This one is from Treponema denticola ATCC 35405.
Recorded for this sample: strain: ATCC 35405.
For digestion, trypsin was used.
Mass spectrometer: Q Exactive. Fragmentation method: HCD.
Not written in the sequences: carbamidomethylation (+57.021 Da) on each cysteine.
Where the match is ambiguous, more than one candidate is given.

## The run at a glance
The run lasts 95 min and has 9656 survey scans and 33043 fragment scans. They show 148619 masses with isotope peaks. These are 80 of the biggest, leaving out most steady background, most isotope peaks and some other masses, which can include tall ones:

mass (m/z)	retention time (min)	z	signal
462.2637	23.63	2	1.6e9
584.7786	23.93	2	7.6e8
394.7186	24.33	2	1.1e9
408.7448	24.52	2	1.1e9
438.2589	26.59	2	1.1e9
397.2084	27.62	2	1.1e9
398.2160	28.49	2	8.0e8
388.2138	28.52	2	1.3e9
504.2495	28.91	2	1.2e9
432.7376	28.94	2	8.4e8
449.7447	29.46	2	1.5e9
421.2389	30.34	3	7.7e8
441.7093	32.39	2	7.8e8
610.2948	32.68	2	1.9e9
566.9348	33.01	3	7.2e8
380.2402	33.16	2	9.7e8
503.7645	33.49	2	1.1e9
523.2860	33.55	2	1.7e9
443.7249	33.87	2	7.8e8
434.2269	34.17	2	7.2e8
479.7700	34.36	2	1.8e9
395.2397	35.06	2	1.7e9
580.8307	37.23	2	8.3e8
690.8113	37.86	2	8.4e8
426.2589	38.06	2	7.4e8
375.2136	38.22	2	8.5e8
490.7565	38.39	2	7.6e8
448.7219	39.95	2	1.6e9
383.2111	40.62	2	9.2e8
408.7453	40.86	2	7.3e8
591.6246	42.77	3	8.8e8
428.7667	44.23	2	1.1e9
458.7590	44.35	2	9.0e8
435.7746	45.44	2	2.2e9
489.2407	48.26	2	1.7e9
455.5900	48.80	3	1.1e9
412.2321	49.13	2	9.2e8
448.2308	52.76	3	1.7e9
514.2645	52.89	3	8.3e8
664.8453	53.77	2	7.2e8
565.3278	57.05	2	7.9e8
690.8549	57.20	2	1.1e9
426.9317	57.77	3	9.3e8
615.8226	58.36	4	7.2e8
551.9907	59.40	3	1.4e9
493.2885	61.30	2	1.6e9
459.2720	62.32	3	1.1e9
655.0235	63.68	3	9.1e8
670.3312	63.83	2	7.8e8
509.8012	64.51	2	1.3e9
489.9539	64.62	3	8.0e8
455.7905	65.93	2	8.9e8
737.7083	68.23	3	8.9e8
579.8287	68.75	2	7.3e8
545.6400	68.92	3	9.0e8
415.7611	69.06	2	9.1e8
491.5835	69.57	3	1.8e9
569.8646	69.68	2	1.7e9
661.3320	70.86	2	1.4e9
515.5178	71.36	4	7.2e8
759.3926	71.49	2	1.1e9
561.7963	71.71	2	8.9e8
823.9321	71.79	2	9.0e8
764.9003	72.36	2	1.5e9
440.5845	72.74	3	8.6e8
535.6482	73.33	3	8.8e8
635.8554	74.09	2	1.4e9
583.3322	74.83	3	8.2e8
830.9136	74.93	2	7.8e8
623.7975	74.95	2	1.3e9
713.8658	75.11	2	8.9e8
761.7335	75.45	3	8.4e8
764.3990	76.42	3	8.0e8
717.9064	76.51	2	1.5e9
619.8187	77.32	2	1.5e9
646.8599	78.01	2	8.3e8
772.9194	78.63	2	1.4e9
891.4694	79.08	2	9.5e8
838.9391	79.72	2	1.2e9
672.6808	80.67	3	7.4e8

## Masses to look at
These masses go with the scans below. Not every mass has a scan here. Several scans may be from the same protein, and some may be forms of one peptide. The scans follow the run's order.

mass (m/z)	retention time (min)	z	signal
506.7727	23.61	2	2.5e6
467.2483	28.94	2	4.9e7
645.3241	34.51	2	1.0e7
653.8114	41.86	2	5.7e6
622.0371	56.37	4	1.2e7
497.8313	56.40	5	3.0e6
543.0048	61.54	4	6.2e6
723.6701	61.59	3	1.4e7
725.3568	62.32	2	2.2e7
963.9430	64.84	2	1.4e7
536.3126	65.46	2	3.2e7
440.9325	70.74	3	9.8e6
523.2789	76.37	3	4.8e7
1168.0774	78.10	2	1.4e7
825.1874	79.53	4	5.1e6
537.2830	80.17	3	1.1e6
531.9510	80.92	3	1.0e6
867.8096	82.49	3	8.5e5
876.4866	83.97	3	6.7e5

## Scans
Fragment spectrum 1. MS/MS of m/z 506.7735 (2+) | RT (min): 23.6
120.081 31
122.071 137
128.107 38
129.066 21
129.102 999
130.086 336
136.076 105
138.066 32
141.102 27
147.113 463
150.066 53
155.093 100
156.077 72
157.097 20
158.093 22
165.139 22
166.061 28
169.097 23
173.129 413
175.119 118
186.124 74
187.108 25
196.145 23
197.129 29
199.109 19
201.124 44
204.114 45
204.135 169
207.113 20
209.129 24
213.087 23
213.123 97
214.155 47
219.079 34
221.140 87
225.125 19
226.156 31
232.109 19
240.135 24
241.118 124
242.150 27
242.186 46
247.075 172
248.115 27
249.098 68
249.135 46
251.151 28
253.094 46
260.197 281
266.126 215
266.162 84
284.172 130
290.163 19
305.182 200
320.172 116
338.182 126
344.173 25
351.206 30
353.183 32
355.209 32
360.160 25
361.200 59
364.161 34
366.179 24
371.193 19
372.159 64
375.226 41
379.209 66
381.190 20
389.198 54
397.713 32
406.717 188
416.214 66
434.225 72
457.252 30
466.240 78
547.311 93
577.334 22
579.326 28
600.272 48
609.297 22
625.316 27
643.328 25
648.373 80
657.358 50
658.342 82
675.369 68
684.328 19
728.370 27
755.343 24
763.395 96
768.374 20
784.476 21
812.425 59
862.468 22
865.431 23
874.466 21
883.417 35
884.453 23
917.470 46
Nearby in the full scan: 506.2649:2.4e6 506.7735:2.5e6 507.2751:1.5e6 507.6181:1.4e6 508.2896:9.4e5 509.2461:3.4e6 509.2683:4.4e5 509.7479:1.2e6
Possible identities:
1. SIHQIETGK [confident]
Assignments:
ion	m/z
y1-H2O	129.102
y1-NH3	130.086
y1	147.113
a2	173.129
y2-H2O	186.124
y2-NH3	187.108
b2	201.124
y2	204.135
b5^2	290.163
y3	305.182
b3-H2O	320.172
b3	338.182
int(QIE-H2O)	353.183
int(QIE)	371.193
int(IHQ)	379.209
y7-H2O^2	397.713
y7^2	406.717
y4-H2O	416.214
y4	434.225
b4	466.240
y5	547.311
b5	579.326
y6-H2O	657.358
y6-NH3	658.342
y6	675.369
y7	812.425

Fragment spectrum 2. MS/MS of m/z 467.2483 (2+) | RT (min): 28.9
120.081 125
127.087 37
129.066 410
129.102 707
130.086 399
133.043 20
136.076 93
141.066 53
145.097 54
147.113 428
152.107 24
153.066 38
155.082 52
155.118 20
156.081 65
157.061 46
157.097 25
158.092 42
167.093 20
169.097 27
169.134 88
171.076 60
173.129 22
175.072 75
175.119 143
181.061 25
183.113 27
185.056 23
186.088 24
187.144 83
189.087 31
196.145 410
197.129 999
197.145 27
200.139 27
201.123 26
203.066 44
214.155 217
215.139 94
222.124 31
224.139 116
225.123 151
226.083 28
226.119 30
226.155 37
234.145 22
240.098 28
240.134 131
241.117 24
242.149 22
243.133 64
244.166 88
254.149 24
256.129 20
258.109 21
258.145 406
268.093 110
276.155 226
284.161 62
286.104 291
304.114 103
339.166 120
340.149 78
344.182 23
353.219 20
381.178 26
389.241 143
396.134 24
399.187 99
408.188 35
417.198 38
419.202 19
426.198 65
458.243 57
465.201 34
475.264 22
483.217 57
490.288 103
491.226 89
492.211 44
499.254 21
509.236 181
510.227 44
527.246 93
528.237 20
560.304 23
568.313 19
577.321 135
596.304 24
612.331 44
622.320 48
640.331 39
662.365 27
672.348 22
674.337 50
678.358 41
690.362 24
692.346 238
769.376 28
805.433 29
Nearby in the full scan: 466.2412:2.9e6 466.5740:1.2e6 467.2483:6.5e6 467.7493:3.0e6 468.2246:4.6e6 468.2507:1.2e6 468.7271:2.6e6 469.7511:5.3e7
Possible identities:
1. QIDSTLEK [confident]
Assignments:
ion	m/z
y1-H2O	129.102
y1-NH3	130.086
y1	147.113
a2	214.155
b2-H2O	224.139
b2-NH3	225.123
b2	242.149
y2-H2O	258.145
y2	276.155
int(DST-H2O)	286.104
int(DST)	304.114
b3-H2O	339.166
b3-NH3	340.149
int(TLE)	344.182
y3	389.241
int(IDST)	417.198
b4-H2O	426.198
precursor-H2O^2	458.243
y4	490.288
b5-H2O	527.246
b5-NH3	528.237
y5	577.321
b6-H2O	640.331
y6-H2O	674.337
y6	692.346
b7-H2O	769.376
y7	805.433

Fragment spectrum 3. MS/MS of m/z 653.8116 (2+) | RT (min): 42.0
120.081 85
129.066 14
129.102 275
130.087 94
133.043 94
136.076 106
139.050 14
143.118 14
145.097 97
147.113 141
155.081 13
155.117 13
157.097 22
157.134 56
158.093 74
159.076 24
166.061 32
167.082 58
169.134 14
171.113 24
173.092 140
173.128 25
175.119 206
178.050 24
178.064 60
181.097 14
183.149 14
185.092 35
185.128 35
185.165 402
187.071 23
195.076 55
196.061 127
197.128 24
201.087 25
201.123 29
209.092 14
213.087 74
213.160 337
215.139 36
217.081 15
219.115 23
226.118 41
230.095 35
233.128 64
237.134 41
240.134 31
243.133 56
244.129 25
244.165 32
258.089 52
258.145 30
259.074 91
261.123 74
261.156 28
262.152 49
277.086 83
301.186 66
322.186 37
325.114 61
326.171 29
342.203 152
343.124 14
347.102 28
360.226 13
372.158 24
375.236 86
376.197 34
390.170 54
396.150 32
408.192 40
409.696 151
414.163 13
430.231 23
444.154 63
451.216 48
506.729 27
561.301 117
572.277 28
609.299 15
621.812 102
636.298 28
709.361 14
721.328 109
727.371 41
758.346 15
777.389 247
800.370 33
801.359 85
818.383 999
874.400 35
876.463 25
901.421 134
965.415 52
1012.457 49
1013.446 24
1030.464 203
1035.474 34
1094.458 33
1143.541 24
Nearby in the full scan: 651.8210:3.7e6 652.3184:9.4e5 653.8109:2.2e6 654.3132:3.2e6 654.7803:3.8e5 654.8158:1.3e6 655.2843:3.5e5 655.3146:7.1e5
Possible identities:
1. VLEM[Oxidation]PCGELSR [confident]
Assignments:
ion	m/z
Imm-C(cam)	133.043
y1-NH3	158.093
int(GE-CO)	159.076
int(LS-CO)	173.128
y1	175.119
a2	185.165
int(GE)	187.071
int(LS)	201.123
b2	213.160
int(LE-CO)	215.139
int(PC-CO)	230.095
int(LE)	243.133
int(PC)	258.089
int(EM[Oxidation]-H2O)	259.074
y2	262.152
int(EM[Oxidation])	277.086
b3	342.203
int(CGE)	347.102
int(LEM[Oxidation]-H2O)	372.158
y3	375.236
int(LEM[Oxidation])	390.170
y7^2	409.696
int(PCGE)	444.154
y5	561.301
precursor-CH4SO^2	621.812
y6	721.328
y7-H2O	800.370
y7-NH3	801.359
y7	818.383
y8-CH4SO	901.421
y8	965.415
y9-CH4SO	1030.464
y9	1094.458
y10-CH4SO	1143.541

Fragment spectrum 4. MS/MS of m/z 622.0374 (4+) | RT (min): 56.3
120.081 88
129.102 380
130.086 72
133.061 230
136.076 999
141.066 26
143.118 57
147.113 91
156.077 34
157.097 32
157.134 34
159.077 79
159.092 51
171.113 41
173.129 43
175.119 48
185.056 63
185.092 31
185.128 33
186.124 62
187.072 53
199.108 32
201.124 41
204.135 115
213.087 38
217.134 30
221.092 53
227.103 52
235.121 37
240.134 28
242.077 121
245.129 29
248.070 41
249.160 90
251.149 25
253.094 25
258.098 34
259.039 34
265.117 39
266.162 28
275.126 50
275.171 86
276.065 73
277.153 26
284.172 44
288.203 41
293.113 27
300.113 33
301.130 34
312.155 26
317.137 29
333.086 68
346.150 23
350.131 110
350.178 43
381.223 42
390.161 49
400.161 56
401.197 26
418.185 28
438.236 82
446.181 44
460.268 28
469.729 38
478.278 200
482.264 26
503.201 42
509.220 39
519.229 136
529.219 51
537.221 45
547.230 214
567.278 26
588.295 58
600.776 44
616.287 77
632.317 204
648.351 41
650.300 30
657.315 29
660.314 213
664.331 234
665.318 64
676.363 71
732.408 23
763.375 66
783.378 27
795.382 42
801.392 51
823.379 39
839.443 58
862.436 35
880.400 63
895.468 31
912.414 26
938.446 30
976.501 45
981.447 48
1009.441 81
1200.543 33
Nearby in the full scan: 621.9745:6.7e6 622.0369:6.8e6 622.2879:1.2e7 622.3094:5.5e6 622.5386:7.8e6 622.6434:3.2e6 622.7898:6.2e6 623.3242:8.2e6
Possible identities:
1. CRETIYGEYIFDHHPEYAGK [confident]
Assignments:
ion	m/z
Imm-F	120.081
y1-H2O	129.102
y1-NH3	130.086
Imm-Y	136.076
y1	147.113
int(GE-CO)	159.077
y2-H2O	186.124
int(GE)	187.072
int(PE-CO)	199.108
y2	204.135
int(YG)	221.092
int(PE)	227.103
int(HP)	235.121
int(IY-CO)	249.160
int(DH)	253.094
int(EY-CO)	265.117
int(HH)	275.126
y3	275.171
int(IY)	277.153
int(EY)	293.113
b2-NH3	300.113
b2	317.137
int(FDH)	400.161
y7^2	401.197
a3	418.185
y4	438.236
b3	446.181
y8^2	469.729
b4-H2O	529.219
int(FDHH)	537.221
b4	547.230
y5	567.278
y10^2	600.776
a5	632.317
y11^2	657.315
b5	660.314
y6	664.331
y7-H2O	783.378
a6	795.382
y7	801.392
b6	823.379
b7	880.400
y8	938.446
a8	981.447
b8	1009.441
y10	1200.543

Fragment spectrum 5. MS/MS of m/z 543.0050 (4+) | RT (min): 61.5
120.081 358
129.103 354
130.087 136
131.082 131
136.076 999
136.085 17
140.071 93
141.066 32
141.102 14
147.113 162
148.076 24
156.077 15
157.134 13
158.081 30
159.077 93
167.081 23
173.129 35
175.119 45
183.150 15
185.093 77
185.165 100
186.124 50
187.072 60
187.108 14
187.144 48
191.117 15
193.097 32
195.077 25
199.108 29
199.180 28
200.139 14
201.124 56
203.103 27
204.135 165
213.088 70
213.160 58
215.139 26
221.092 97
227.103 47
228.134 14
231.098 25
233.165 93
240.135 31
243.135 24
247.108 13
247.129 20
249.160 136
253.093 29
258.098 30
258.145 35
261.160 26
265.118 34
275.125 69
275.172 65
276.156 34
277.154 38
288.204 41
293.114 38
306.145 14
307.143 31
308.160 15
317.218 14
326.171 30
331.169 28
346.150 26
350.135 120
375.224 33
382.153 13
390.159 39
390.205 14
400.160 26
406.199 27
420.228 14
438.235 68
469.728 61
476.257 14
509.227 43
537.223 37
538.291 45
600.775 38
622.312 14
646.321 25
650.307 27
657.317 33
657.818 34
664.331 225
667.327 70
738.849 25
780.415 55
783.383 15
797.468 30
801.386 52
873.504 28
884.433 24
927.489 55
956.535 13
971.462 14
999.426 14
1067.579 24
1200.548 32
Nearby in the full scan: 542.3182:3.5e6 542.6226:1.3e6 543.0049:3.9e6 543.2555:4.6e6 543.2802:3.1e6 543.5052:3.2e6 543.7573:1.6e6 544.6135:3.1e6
Against scan 4, the neutral mass is about 316.13 Da lighter. The peaks in common include scan 4's y3, y4, y6, y7, y8^2, y10, y10^2 and y11^2. Moved by the same mass: scan 4's b4 to 231.098 (b2 here).
Possible identities:
1. ETIYGEYIFDHHPEYAGK [confident]
Assignments:
ion	m/z
Imm-F	120.081
y1-H2O	129.103
y1-NH3	130.087
Imm-Y	136.076
y1	147.113
int(GE-CO)	159.077
y2-H2O	186.124
int(GE)	187.072
y2-NH3	187.108
int(TI-CO)	187.144
int(YG-CO)	193.097
int(PE-CO)	199.108
a2	203.103
y2	204.135
b2-H2O	213.088
int(TI)	215.139
int(YG)	221.092
int(PE)	227.103
b2	231.098
int(IF-CO)	233.165
int(HH-CO)	247.129
int(IY-CO)	249.160
int(DH)	253.093
y3-NH3	258.145
int(IF)	261.160
int(EY-CO)	265.118
int(HH)	275.125
y3	275.172
int(IY)	277.154
int(EY)	293.114
b3-H2O	326.171
int(YGE)	350.135
int(FDH)	400.160
int(EYI)	406.199
y4-H2O	420.228
y4	438.235
y8^2	469.728
int(FDHH)	537.223
y10^2	600.775
y6-H2O	646.321
y11^2	657.317
y11^2 13C	657.818
y6	664.331
y12^2	738.849
y7-H2O	783.383
y7	801.386
y10	1200.548

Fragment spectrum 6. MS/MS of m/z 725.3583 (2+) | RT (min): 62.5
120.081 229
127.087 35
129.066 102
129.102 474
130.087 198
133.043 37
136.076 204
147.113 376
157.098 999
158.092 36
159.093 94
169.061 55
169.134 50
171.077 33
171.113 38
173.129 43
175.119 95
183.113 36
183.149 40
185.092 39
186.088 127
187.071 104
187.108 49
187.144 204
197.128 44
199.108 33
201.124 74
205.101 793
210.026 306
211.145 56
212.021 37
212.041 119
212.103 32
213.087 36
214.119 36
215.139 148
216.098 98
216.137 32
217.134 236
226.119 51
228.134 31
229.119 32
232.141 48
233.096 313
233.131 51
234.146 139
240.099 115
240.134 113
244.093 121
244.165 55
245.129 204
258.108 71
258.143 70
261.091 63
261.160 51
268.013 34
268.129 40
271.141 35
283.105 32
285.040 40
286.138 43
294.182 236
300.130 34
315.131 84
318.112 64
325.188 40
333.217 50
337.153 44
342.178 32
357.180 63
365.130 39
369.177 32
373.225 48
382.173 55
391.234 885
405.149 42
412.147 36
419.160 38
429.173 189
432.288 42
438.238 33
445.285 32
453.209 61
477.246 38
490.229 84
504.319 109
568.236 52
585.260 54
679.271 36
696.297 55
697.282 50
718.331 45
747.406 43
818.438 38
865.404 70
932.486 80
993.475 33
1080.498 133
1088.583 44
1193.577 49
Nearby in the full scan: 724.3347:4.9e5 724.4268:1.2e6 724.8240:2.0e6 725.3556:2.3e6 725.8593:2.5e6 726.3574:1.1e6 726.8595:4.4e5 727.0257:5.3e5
Possible identities:
1. TMEGVNANEIPFK [confident]
Assignments:
ion	m/z
Imm-F	120.081
y1-H2O	129.102
y1-NH3	130.087
y1	147.113
a2	205.101
b2	233.096
int(EGV-H2O)	268.129
int(GVN)	271.141
int(EGV)	286.138
y2	294.182
int(NAN)	300.130
int(ANE)	315.131
int(MEG)	318.112
int(GVNA)	342.178
int(NEI)	357.180
y3-H2O	373.225
y3	391.234
b4	419.160
int(NANE)	429.173
y4	504.319
y6	747.406
y7	818.438
y8	932.486
y10	1088.583

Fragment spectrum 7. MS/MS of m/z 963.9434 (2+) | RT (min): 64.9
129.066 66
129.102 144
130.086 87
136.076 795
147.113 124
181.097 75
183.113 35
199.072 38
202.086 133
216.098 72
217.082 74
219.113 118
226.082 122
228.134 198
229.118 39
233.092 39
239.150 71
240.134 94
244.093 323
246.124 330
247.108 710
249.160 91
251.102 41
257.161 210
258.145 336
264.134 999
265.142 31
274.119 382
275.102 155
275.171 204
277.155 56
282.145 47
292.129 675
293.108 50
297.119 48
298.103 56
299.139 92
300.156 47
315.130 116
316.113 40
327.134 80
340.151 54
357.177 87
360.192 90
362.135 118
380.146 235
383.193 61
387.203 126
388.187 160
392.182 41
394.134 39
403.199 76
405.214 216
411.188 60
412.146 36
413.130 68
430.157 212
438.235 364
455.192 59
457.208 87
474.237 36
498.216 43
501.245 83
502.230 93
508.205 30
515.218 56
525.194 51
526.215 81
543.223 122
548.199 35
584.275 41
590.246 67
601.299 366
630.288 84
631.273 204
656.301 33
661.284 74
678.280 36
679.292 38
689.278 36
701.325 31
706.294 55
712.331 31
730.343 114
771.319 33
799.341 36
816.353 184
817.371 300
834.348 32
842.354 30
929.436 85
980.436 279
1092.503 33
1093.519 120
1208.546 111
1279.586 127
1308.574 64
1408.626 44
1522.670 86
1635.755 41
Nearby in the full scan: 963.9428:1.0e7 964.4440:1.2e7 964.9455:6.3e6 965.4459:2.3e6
Possible identities:
1. QYINEADIYSEYYQK [confident]
Assignments:
ion	m/z
y1-H2O	129.102
y1-NH3	130.086
Imm-Y	136.076
y1	147.113
int(SE-H2O)	199.072
int(NE-CO)	216.098
int(SE)	217.082
int(NE-H2O)	226.082
int(IN)	228.134
int(DI)	229.118
int(YS-H2O)	233.092
int(NE)	244.093
int(YI-CO)	249.160
int(YS)	251.102
y2-H2O	257.161
y2-NH3	258.145
a2	264.134
b2-H2O	274.119
b2-NH3	275.102
y2	275.171
int(YI)	277.155
b2	292.129
int(NEA-H2O)	297.119
int(EAD-H2O)	298.103
int(YY-CO)	299.139
int(ADI)	300.156
int(NEA)	315.130
int(EAD)	316.113
int(YY)	327.134
int(INE)	357.177
int(YSE-H2O)	362.135
int(YSE)	380.146
b3-H2O	387.203
b3-NH3	388.187
int(DIY)	392.182
b3	405.214
int(NEAD)	430.157
y3	438.235
int(YYQ)	455.192
b4-H2O	501.245
b4-NH3	502.230
y4-NH3	584.275
y4	601.299
b5-H2O	630.288
b5-NH3	631.273
b6-H2O	701.325
y5-H2O	712.331
y5	730.343
b7-H2O	816.353
y6	817.371
b8-H2O	929.436
y7	980.436
b9-H2O	1092.503
y8	1093.519
y9	1208.546
y10	1279.586
b11-H2O	1308.574
y11	1408.626
y12	1522.670
y13	1635.755

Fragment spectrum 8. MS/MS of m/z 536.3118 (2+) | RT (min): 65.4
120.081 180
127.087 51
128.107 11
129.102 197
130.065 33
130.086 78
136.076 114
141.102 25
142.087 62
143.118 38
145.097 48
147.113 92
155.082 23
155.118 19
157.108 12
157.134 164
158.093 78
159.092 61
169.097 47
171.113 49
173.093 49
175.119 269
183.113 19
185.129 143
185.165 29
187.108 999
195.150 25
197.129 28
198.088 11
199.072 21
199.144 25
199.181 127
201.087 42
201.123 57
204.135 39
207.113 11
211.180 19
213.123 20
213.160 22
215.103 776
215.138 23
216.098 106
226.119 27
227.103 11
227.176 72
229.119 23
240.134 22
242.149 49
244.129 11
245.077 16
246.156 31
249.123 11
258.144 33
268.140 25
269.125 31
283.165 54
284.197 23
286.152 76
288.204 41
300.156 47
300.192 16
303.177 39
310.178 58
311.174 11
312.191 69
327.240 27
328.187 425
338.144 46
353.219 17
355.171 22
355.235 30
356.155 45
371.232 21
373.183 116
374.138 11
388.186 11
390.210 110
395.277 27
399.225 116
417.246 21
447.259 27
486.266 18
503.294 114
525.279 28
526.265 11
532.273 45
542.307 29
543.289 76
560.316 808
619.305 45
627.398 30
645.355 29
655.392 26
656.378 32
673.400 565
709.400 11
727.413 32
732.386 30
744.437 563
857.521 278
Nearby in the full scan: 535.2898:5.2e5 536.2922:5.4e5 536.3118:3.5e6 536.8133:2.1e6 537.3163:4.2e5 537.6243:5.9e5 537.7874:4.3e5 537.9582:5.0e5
Possible identities:
1. DVLAIGLSQR [confident]
Assignments:
ion	m/z
int(IG-CO)	143.118
y1-H2O	157.108
int(LA-CO)	157.134
y1-NH3	158.093
int(IG)	171.113
y1	175.119
int(LS-H2O)	183.113
int(LA)	185.129
int(VL-CO)	185.165
a2	187.108
int(SQ-H2O)	198.088
int(LS)	201.123
int(VL)	213.160
b2	215.103
int(SQ)	216.098
int(GLS-H2O)	240.134
int(AIG)	242.149
int(GLS)	258.144
int(VLA)	284.197
y2-NH3	286.152
a3	300.192
y2	303.177
b3-H2O	310.178
b3	328.187
int(LAIG)	355.235
a4	371.232
y3-NH3	373.183
y3	390.210
b4	399.225
y4-NH3	486.266
y4	503.294
y5-H2O	542.307
y5-NH3	543.289
y5	560.316
y6-H2O	655.392
y6-NH3	656.378
y6	673.400
y7-NH3	727.413
y7	744.437
y8	857.521

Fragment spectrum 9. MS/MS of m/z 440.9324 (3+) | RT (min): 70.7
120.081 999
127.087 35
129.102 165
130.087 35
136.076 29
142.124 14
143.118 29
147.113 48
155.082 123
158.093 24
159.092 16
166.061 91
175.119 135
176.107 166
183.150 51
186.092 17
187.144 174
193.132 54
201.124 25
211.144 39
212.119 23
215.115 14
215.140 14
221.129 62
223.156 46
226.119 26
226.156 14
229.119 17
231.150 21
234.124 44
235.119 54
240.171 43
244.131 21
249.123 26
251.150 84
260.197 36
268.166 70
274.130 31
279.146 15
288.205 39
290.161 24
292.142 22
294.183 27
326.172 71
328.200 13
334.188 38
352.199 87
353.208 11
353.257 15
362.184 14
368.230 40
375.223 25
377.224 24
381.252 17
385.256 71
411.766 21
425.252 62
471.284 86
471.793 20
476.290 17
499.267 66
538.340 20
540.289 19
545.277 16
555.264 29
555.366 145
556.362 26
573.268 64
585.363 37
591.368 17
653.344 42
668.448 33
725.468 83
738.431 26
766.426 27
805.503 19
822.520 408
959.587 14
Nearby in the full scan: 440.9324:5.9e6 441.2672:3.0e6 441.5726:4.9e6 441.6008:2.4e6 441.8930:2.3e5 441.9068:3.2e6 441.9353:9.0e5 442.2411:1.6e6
Possible identities:
1. FTIHPGILGPLR [confident]
Assignments:
ion	m/z
Imm-F	120.081
int(PG-CO)	127.087
int(PG)	155.082
y1-NH3	158.093
y1	175.119
int(PL-CO)	183.150
int(TI-CO)	187.144
y3^2	193.132
int(PL)	211.144
int(TI)	215.140
a2	221.129
int(IH-CO)	223.156
int(HP)	235.119
b2	249.123
int(IH)	251.150
int(PGI)	268.166
y2	288.205
int(HPG)	292.142
int(TIH-H2O)	334.188
int(TIH)	352.199
y3-NH3	368.230
int(PGIL)	381.252
y3	385.256
y8^2	411.766
y4-NH3	425.252
b4	499.267
y5-NH3	538.340
y5	555.366
b6	653.344
y6	668.448
y7	725.468
a7	738.431
b7	766.426
y8-NH3	805.503
y8	822.520
y9	959.587

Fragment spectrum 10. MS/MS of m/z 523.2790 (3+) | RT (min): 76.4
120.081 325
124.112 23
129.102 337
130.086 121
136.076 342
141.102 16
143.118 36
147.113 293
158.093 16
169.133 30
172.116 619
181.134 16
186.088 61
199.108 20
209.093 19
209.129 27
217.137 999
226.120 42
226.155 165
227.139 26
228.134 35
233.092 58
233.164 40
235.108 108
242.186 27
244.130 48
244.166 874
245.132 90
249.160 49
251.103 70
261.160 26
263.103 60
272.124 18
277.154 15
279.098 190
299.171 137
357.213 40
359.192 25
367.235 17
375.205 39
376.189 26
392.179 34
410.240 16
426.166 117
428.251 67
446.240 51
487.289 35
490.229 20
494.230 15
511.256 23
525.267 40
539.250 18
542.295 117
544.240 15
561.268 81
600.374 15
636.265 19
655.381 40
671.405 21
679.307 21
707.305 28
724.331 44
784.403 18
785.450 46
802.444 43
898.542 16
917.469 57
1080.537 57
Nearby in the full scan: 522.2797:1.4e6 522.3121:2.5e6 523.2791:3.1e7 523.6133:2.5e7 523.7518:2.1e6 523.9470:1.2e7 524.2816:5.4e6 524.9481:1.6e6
Possible identities:
1. MIYDFLNAIKDPK [confident]
Assignments:
ion	m/z
Imm-F	120.081
y1-H2O	129.102
y1-NH3	130.086
Imm-Y	136.076
y1	147.113
int(NA-CO)	158.093
int(NA)	186.088
a2	217.137
y2-H2O	226.155
y2-NH3	227.139
int(LN)	228.134
int(FL-CO)	233.164
int(DF-CO)	235.108
int(IK)	242.186
int(KD)	244.130
y2	244.166
b2	245.132
int(IY-CO)	249.160
int(YD-CO)	251.103
int(FL)	261.160
int(DF)	263.103
int(IY)	277.154
int(YD)	279.098
int(LNA)	299.171
int(IKD)	357.213
y3	359.192
int(FLN)	375.205
int(DFL)	376.189
int(IYD)	392.179
int(YDF)	426.166
int(AIKD)	428.251
int(FLNA)	446.240
y4	487.289
int(DFLN)	490.229
int(IYDF)	539.250
y5	600.374
y6	671.405
y7	785.450
y8	898.542

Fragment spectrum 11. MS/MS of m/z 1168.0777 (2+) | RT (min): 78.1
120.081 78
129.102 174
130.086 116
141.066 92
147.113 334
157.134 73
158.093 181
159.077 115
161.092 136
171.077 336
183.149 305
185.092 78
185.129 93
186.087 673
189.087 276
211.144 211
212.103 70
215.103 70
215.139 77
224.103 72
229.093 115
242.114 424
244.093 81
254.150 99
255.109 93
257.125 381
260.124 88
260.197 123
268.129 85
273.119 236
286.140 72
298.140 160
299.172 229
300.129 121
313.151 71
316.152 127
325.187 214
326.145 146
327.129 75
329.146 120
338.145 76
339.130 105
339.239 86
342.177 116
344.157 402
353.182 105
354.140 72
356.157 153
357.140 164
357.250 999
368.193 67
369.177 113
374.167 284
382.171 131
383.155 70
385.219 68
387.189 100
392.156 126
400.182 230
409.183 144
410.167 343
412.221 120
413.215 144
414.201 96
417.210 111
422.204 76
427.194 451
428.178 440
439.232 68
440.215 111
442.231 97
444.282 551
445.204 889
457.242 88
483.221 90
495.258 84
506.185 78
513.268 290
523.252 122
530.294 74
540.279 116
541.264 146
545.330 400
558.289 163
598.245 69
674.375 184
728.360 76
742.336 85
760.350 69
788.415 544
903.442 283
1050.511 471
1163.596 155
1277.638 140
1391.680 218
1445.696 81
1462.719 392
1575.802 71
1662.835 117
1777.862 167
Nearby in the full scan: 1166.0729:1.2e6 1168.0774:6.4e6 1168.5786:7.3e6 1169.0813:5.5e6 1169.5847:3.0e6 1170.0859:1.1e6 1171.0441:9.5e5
Possible identities:
1. TSANAIDSIANNIFDNETSPIK [confident]
Assignments:
ion	m/z
Imm-F	120.081
y1-H2O	129.102
y1-NH3	130.086
int(SA-H2O)	141.066
y1	147.113
int(AI-CO)	157.134
int(AN-CO)	158.093
int(SA)	159.077
a2	161.092
b2-H2O	171.077
int(PI-CO)	183.149
int(SP)	185.092
int(AI)	185.129
int(AN)	186.087
b2	189.087
int(PI)	211.144
int(NN)	229.093
b3-H2O	242.114
int(NE)	244.093
int(SAN-H2O)	255.109
int(ANA)	257.125
b3	260.124
y2	260.197
int(TSP-H2O)	268.129
int(SAN)	273.119
int(TSP)	286.140
int(IDS-H2O)	298.140
int(NAI)	299.172
int(ANN)	300.129
int(IDS)	316.152
y3-H2O	339.239
int(NNI)	342.177
int(SANA)	344.157
b4-H2O	356.157
b4-NH3	357.140
y3	357.250
b4	374.167
int(AIDS)	387.189
int(IANN)	413.215
int(NAID)	414.201
a5	417.210
b5-H2O	427.194
b5-NH3	428.178
y4	444.282
b5	445.204
int(FDNE)	506.185
a6	530.294
b6-H2O	540.279
b6-NH3	541.264
y5	545.330
b6	558.289
y6	674.375
b8-H2O	742.336
b8	760.350
y7	788.415
y8	903.442
y9	1050.511
y10	1163.596
y11	1277.638
y12	1391.680
y13-NH3	1445.696
y13	1462.719
y14	1575.802
y15	1662.835
y16	1777.862

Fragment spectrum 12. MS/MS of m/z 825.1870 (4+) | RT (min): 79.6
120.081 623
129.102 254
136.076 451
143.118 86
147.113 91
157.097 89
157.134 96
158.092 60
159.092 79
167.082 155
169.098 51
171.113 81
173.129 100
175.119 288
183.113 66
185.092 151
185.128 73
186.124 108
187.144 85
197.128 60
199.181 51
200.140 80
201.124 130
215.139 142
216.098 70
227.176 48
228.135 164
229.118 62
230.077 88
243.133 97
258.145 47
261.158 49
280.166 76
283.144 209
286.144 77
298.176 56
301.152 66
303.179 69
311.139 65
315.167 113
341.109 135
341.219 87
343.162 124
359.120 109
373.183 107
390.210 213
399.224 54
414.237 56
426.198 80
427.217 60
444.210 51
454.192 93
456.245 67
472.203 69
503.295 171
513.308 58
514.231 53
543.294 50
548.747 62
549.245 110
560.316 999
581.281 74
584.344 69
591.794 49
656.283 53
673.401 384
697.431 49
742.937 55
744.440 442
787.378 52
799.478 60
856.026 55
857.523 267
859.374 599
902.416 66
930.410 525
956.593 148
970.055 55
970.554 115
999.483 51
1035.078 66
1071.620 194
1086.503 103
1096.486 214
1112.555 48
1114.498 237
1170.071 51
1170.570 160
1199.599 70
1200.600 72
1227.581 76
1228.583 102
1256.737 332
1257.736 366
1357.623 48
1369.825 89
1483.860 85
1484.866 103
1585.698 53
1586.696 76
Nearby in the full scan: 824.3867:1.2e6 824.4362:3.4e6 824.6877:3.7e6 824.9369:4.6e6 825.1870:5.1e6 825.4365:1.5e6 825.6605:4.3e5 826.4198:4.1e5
Possible identities:
1. FYNRYDAPSIEGGDILNIGKDVLAIGLSQR picked at isotope +3 [confident]
Assignments:
ion	m/z
Imm-F	120.081
Imm-Y	136.076
int(IG-CO)	143.118
int(PS-CO)	157.097
int(LA-CO)	157.134
y1-NH3	158.092
int(PS-H2O)	167.082
int(AP)	169.098
int(IG)	171.113
int(SI-CO)	173.129
y1	175.119
int(SI-H2O)	183.113
int(PS)	185.092
int(LA)	185.128
int(GK)	186.124
int(IL-CO)	199.181
int(LN-CO)	200.140
int(SI)	201.124
int(IE-CO)	215.139
int(SQ)	216.098
int(IL)	227.176
int(LN)	228.135
int(DI)	229.118
int(GGD)	230.077
int(IE)	243.133
int(GLS)	258.145
int(PSI-H2O)	280.166
a2	283.144
int(PSI)	298.176
int(GKD)	301.152
y2	303.179
b2	311.139
int(ILN)	341.219
int(GGDI)	343.162
int(EGGD)	359.120
y3-NH3	373.183
y3	390.210
int(GDIL)	399.224
int(IGKD)	414.237
int(PSIE)	427.217
int(DILN)	456.245
y4	503.295
b8^2	514.231
y5-NH3	543.294
b9-H2O^2	548.747
b9-NH3^2	549.245
y5	560.316
b4	581.281
y6	673.401
y7	744.440
y8	857.523
b6	859.374
a7	902.416
b7	930.410
y9	956.593
y19^2	970.055
y19^2 13C	970.554
y10	1071.620
a9	1086.503
b9-H2O	1096.486
b20^2	1112.555
b9	1114.498
b21^2	1170.071
b21^2 13C	1170.570
b10	1227.581
b10 13C	1228.583
y12	1256.737
y12 13C	1257.736
y13	1369.825
y14	1483.860
y14 13C	1484.866
b14	1585.698
b14 13C	1586.696

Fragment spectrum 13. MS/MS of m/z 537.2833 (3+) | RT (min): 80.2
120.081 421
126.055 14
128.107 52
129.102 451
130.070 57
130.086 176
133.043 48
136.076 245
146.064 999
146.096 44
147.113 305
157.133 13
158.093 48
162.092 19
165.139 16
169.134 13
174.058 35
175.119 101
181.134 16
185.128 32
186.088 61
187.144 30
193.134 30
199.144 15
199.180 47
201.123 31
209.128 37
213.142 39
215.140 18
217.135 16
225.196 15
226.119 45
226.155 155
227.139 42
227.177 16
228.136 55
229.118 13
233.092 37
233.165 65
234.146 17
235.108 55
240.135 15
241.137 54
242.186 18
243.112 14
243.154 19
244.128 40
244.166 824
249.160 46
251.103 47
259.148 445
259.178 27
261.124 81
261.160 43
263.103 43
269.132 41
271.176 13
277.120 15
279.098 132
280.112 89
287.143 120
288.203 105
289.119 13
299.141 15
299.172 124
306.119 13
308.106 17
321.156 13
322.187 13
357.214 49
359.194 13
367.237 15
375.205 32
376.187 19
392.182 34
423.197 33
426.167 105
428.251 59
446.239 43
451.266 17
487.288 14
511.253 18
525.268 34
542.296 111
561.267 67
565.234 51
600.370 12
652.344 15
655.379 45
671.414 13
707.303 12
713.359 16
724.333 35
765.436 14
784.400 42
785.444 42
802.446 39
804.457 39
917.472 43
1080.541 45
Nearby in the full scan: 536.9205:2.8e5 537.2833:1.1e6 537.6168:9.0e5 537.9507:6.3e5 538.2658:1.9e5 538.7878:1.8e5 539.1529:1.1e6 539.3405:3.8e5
Against scan 10, the neutral mass is about 42.01 Da heavier. The peaks in common include scan 10's y1, y2, y3, y4, y5, y6 and y7. Moved by the same mass: that scan's b2 to 287.143.
Possible identities:
1. [Delta:H(2)C(2)]-M[Oxidation]IYDFLNAIKDPK [fairly confident]
Assignments:
ion	m/z
Imm-F	120.081
y1-H2O	129.102
y1-NH3	130.086
Imm-Y	136.076
a1	146.064
y1	147.113
int(AI-CO)	157.133
int(NA-CO)	158.093
b1	174.058
int(AI)	185.128
int(NA)	186.088
y2-H2O	226.155
y2-NH3	227.139
int(LN)	228.136
int(FL-CO)	233.165
int(DF-CO)	235.108
int(IK)	242.186
int(KD)	244.128
y2	244.166
int(YD-CO)	251.103
a2	259.148
int(FL)	261.160
int(DF)	263.103
b2-H2O	269.132
int(YD)	279.098
b2	287.143
int(LNA)	299.172
int(IKD)	357.214
y3	359.194
int(FLN)	375.205
int(DFL)	376.187
int(IYD)	392.182
int(YDF)	426.167
int(AIKD)	428.251
int(FLNA)	446.239
y4	487.288
b4	565.234
y5	600.370
y6	671.414
y7	785.444

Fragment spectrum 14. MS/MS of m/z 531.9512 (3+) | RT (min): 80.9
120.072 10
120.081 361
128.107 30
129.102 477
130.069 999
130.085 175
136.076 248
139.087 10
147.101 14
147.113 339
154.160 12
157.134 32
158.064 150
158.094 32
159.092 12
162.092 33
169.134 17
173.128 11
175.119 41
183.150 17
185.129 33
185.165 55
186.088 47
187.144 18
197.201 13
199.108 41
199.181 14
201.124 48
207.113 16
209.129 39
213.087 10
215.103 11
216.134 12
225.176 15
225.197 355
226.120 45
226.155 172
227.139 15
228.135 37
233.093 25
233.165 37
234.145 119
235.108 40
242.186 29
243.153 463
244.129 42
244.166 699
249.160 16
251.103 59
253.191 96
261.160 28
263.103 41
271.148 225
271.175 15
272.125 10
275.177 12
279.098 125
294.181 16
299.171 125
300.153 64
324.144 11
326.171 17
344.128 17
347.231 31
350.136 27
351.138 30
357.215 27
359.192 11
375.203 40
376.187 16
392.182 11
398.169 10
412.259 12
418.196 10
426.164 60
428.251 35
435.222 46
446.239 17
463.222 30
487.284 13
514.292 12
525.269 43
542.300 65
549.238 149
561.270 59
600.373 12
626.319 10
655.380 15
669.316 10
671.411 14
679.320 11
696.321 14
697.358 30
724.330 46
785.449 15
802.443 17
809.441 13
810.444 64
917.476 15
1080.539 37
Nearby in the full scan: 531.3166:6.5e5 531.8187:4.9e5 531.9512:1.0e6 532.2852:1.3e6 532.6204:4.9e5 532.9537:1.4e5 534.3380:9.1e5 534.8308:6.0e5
Against scan 13, this peptide measures about 16.00 Da lighter. Recurring here: that scan's y1, y2, y3, y4, y5, y6 and y7. Shifted by that mass: scan 13's b1 to 158.064, b2 to 271.148, b4 to 549.238.
Possible identities:
1. [Delta:H(2)C(2)]-MIYDFLNAIKDPK [fairly confident]
Assignments:
ion	m/z
Imm-F	120.081
y1-H2O	129.102
a1	130.069
y1-NH3	130.085
Imm-Y	136.076
y1	147.113
int(AI-CO)	157.134
b1	158.064
int(NA-CO)	158.094
int(AI)	185.129
int(NA)	186.088
int(DP)	213.087
int(KD-CO)	216.134
y2-H2O	226.155
y2-NH3	227.139
int(LN)	228.135
int(FL-CO)	233.165
int(DF-CO)	235.108
int(IK)	242.186
a2	243.153
int(KD)	244.129
y2	244.166
int(YD-CO)	251.103
int(FL)	261.160
int(DF)	263.103
b2	271.148
int(YD)	279.098
int(LNA)	299.171
int(IKD)	357.215
y3	359.192
int(FLN)	375.203
int(DFL)	376.187
int(IYD)	392.182
int(LNAI)	412.259
int(YDF)	426.164
int(AIKD)	428.251
int(FLNA)	446.239
y4	487.284
b4	549.238
y5	600.373
y6	671.411
y7	785.449

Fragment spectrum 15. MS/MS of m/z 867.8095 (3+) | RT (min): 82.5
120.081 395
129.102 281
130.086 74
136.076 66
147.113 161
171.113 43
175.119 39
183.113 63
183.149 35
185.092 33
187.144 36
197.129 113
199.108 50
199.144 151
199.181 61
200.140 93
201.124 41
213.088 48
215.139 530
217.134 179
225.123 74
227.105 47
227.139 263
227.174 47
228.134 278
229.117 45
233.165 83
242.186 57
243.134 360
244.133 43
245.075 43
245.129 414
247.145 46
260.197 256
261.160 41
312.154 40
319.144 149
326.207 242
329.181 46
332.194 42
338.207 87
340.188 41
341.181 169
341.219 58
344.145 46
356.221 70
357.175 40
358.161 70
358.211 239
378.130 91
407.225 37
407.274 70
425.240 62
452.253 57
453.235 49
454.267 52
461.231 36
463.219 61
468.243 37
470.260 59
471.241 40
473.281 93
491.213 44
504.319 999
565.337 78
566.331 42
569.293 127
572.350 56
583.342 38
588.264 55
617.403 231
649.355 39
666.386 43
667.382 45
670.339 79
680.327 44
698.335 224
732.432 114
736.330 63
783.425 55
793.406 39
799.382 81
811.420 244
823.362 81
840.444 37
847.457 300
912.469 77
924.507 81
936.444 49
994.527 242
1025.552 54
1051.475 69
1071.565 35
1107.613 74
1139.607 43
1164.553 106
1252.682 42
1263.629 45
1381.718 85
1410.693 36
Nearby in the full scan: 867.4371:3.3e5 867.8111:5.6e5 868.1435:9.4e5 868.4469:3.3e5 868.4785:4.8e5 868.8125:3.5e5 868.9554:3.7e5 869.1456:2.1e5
Possible identities:
1. ELLNLTPDKLDELLFDDIPFLK [confident]
Assignments:
ion	m/z
Imm-F	120.081
y1-H2O	129.102
y1-NH3	130.086
y1	147.113
int(TP-CO)	171.113
int(PD-CO)	185.092
int(TP)	199.108
int(LL-CO)	199.181
int(LN-CO)	200.140
int(LD-CO)	201.124
int(PD)	213.088
a2	215.139
int(PF-CO)	217.134
b2-H2O	225.123
int(LL)	227.174
int(LN)	228.134
int(LD)	229.117
int(LF-CO)	233.165
y2-H2O	242.186
b2	243.134
int(DE)	245.075
int(PF)	245.129
y2	260.197
int(LF)	261.160
int(NLT)	329.181
b3-H2O	338.207
int(PDK)	341.181
int(LLN)	341.219
int(DDI)	344.145
b3	356.221
int(LDE)	358.161
int(IPF)	358.211
int(FDD)	378.130
b4-H2O	452.253
b4-NH3	453.235
int(PDKL)	454.267
b4	470.260
int(LFDD)	491.213
y4	504.319
b5-H2O	565.337
int(PDKLD)	569.293
b5	583.342
y5	617.403
b6-H2O	666.386
int(PDKLDE)	698.335
y6	732.432
y7	847.457
y8	994.527
y9	1107.613
b11	1252.682
b12	1381.718

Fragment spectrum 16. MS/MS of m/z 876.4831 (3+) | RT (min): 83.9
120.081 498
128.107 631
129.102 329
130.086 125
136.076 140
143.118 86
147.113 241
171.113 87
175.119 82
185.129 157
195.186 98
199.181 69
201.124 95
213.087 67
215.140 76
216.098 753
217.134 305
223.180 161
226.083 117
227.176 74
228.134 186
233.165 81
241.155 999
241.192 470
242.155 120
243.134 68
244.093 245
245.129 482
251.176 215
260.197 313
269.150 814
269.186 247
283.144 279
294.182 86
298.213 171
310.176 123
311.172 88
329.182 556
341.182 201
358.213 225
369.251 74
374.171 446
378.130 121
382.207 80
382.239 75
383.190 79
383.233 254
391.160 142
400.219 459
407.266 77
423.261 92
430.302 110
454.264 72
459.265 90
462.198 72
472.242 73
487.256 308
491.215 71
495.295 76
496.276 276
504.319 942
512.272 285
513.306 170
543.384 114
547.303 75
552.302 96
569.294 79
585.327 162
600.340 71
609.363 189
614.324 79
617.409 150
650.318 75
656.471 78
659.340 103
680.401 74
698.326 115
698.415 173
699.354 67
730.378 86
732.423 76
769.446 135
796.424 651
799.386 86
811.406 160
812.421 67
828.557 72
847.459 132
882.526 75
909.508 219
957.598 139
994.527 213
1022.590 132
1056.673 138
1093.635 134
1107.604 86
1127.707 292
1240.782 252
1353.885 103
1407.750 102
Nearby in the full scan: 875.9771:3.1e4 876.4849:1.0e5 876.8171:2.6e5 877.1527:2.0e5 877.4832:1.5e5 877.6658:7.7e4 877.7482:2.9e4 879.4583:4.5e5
Against scan 15, the neutral mass is about 26.02 Da heavier. Recurring here: scan 15's y1, y2, y4, y5, y6, y7, y8 and y9. Moved by the same mass: that scan's b2 to 269.150, b3 to 382.239, b4 to 496.276, b5 to 609.363, b12 to 1407.750.
Possible identities:
1. [Delta:H(2)C(2)]-ELLNLTPDKLDELLFDDIPFLK [fairly confident]
Assignments:
ion	m/z
Imm-F	120.081
y1-H2O	129.102
y1-NH3	130.086
y1	147.113
a2	241.155
y2	260.197
b2	269.150
int(NLT-H2O)	311.172
int(NLT)	329.182
int(PDK)	341.182
int(IPF)	358.213
int(FDD)	378.130
b3	382.239
y3	407.266
int(PDKL)	454.264
int(DKLD)	472.242
int(LFDD)	491.215
b4	496.276
y4	504.319
int(PDKLD)	569.294
b5	609.363
y5	617.409
y6	732.423
y7	847.459
y8	994.527
y9	1107.604
b12	1407.750

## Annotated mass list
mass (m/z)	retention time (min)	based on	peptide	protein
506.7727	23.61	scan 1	SIHQIETGK	DNA-damage-inducible protein J (Q73PQ9)
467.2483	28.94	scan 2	QIDSTLEK	arcA
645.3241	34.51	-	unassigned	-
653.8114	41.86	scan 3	VLEM[Oxidation]PCGELSR	arcA
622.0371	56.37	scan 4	CRETIYGEYIFDHHPEYAGK	arcA
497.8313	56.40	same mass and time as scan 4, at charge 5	CRETIYGEYIFDHHPEYAGK	arcA
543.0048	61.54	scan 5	ETIYGEYIFDHHPEYAGK	arcA
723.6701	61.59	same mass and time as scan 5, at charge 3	ETIYGEYIFDHHPEYAGK	arcA
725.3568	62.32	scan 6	TMEGVNANEIPFK	arcA
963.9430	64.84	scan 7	QYINEADIYSEYYQK	arcA
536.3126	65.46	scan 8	DVLAIGLSQR	arcA
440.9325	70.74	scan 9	FTIHPGILGPLR	arcA
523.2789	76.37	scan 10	MIYDFLNAIKDPK	arcA
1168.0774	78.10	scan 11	TSANAIDSIANNIFDNETSPIK	arcA
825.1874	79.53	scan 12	FYNRYDAPSIEGGDILNIGKDVLAIGLSQR picked at isotope +3	arcA
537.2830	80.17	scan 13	[Delta:H(2)C(2)]-M[Oxidation]IYDFLNAIKDPK	arcA
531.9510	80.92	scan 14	[Delta:H(2)C(2)]-MIYDFLNAIKDPK	arcA
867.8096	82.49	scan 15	ELLNLTPDKLDELLFDDIPFLK	arcA
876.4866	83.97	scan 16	[Delta:H(2)C(2)]-ELLNLTPDKLDELLFDDIPFLK	arcA

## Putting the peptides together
- Scans 2, 3, 4, 5, 6, 7, 8, 9, 10, 11, 12, 13, 14, 15 and 16: 12 peptides of Arginine deiminase (arcA, Q73QJ2). These scans cover residues 24-45, 89-116, 122-134, 182-201, 205-256, 284-295, 312-319 and 382-392 of its 410 residues.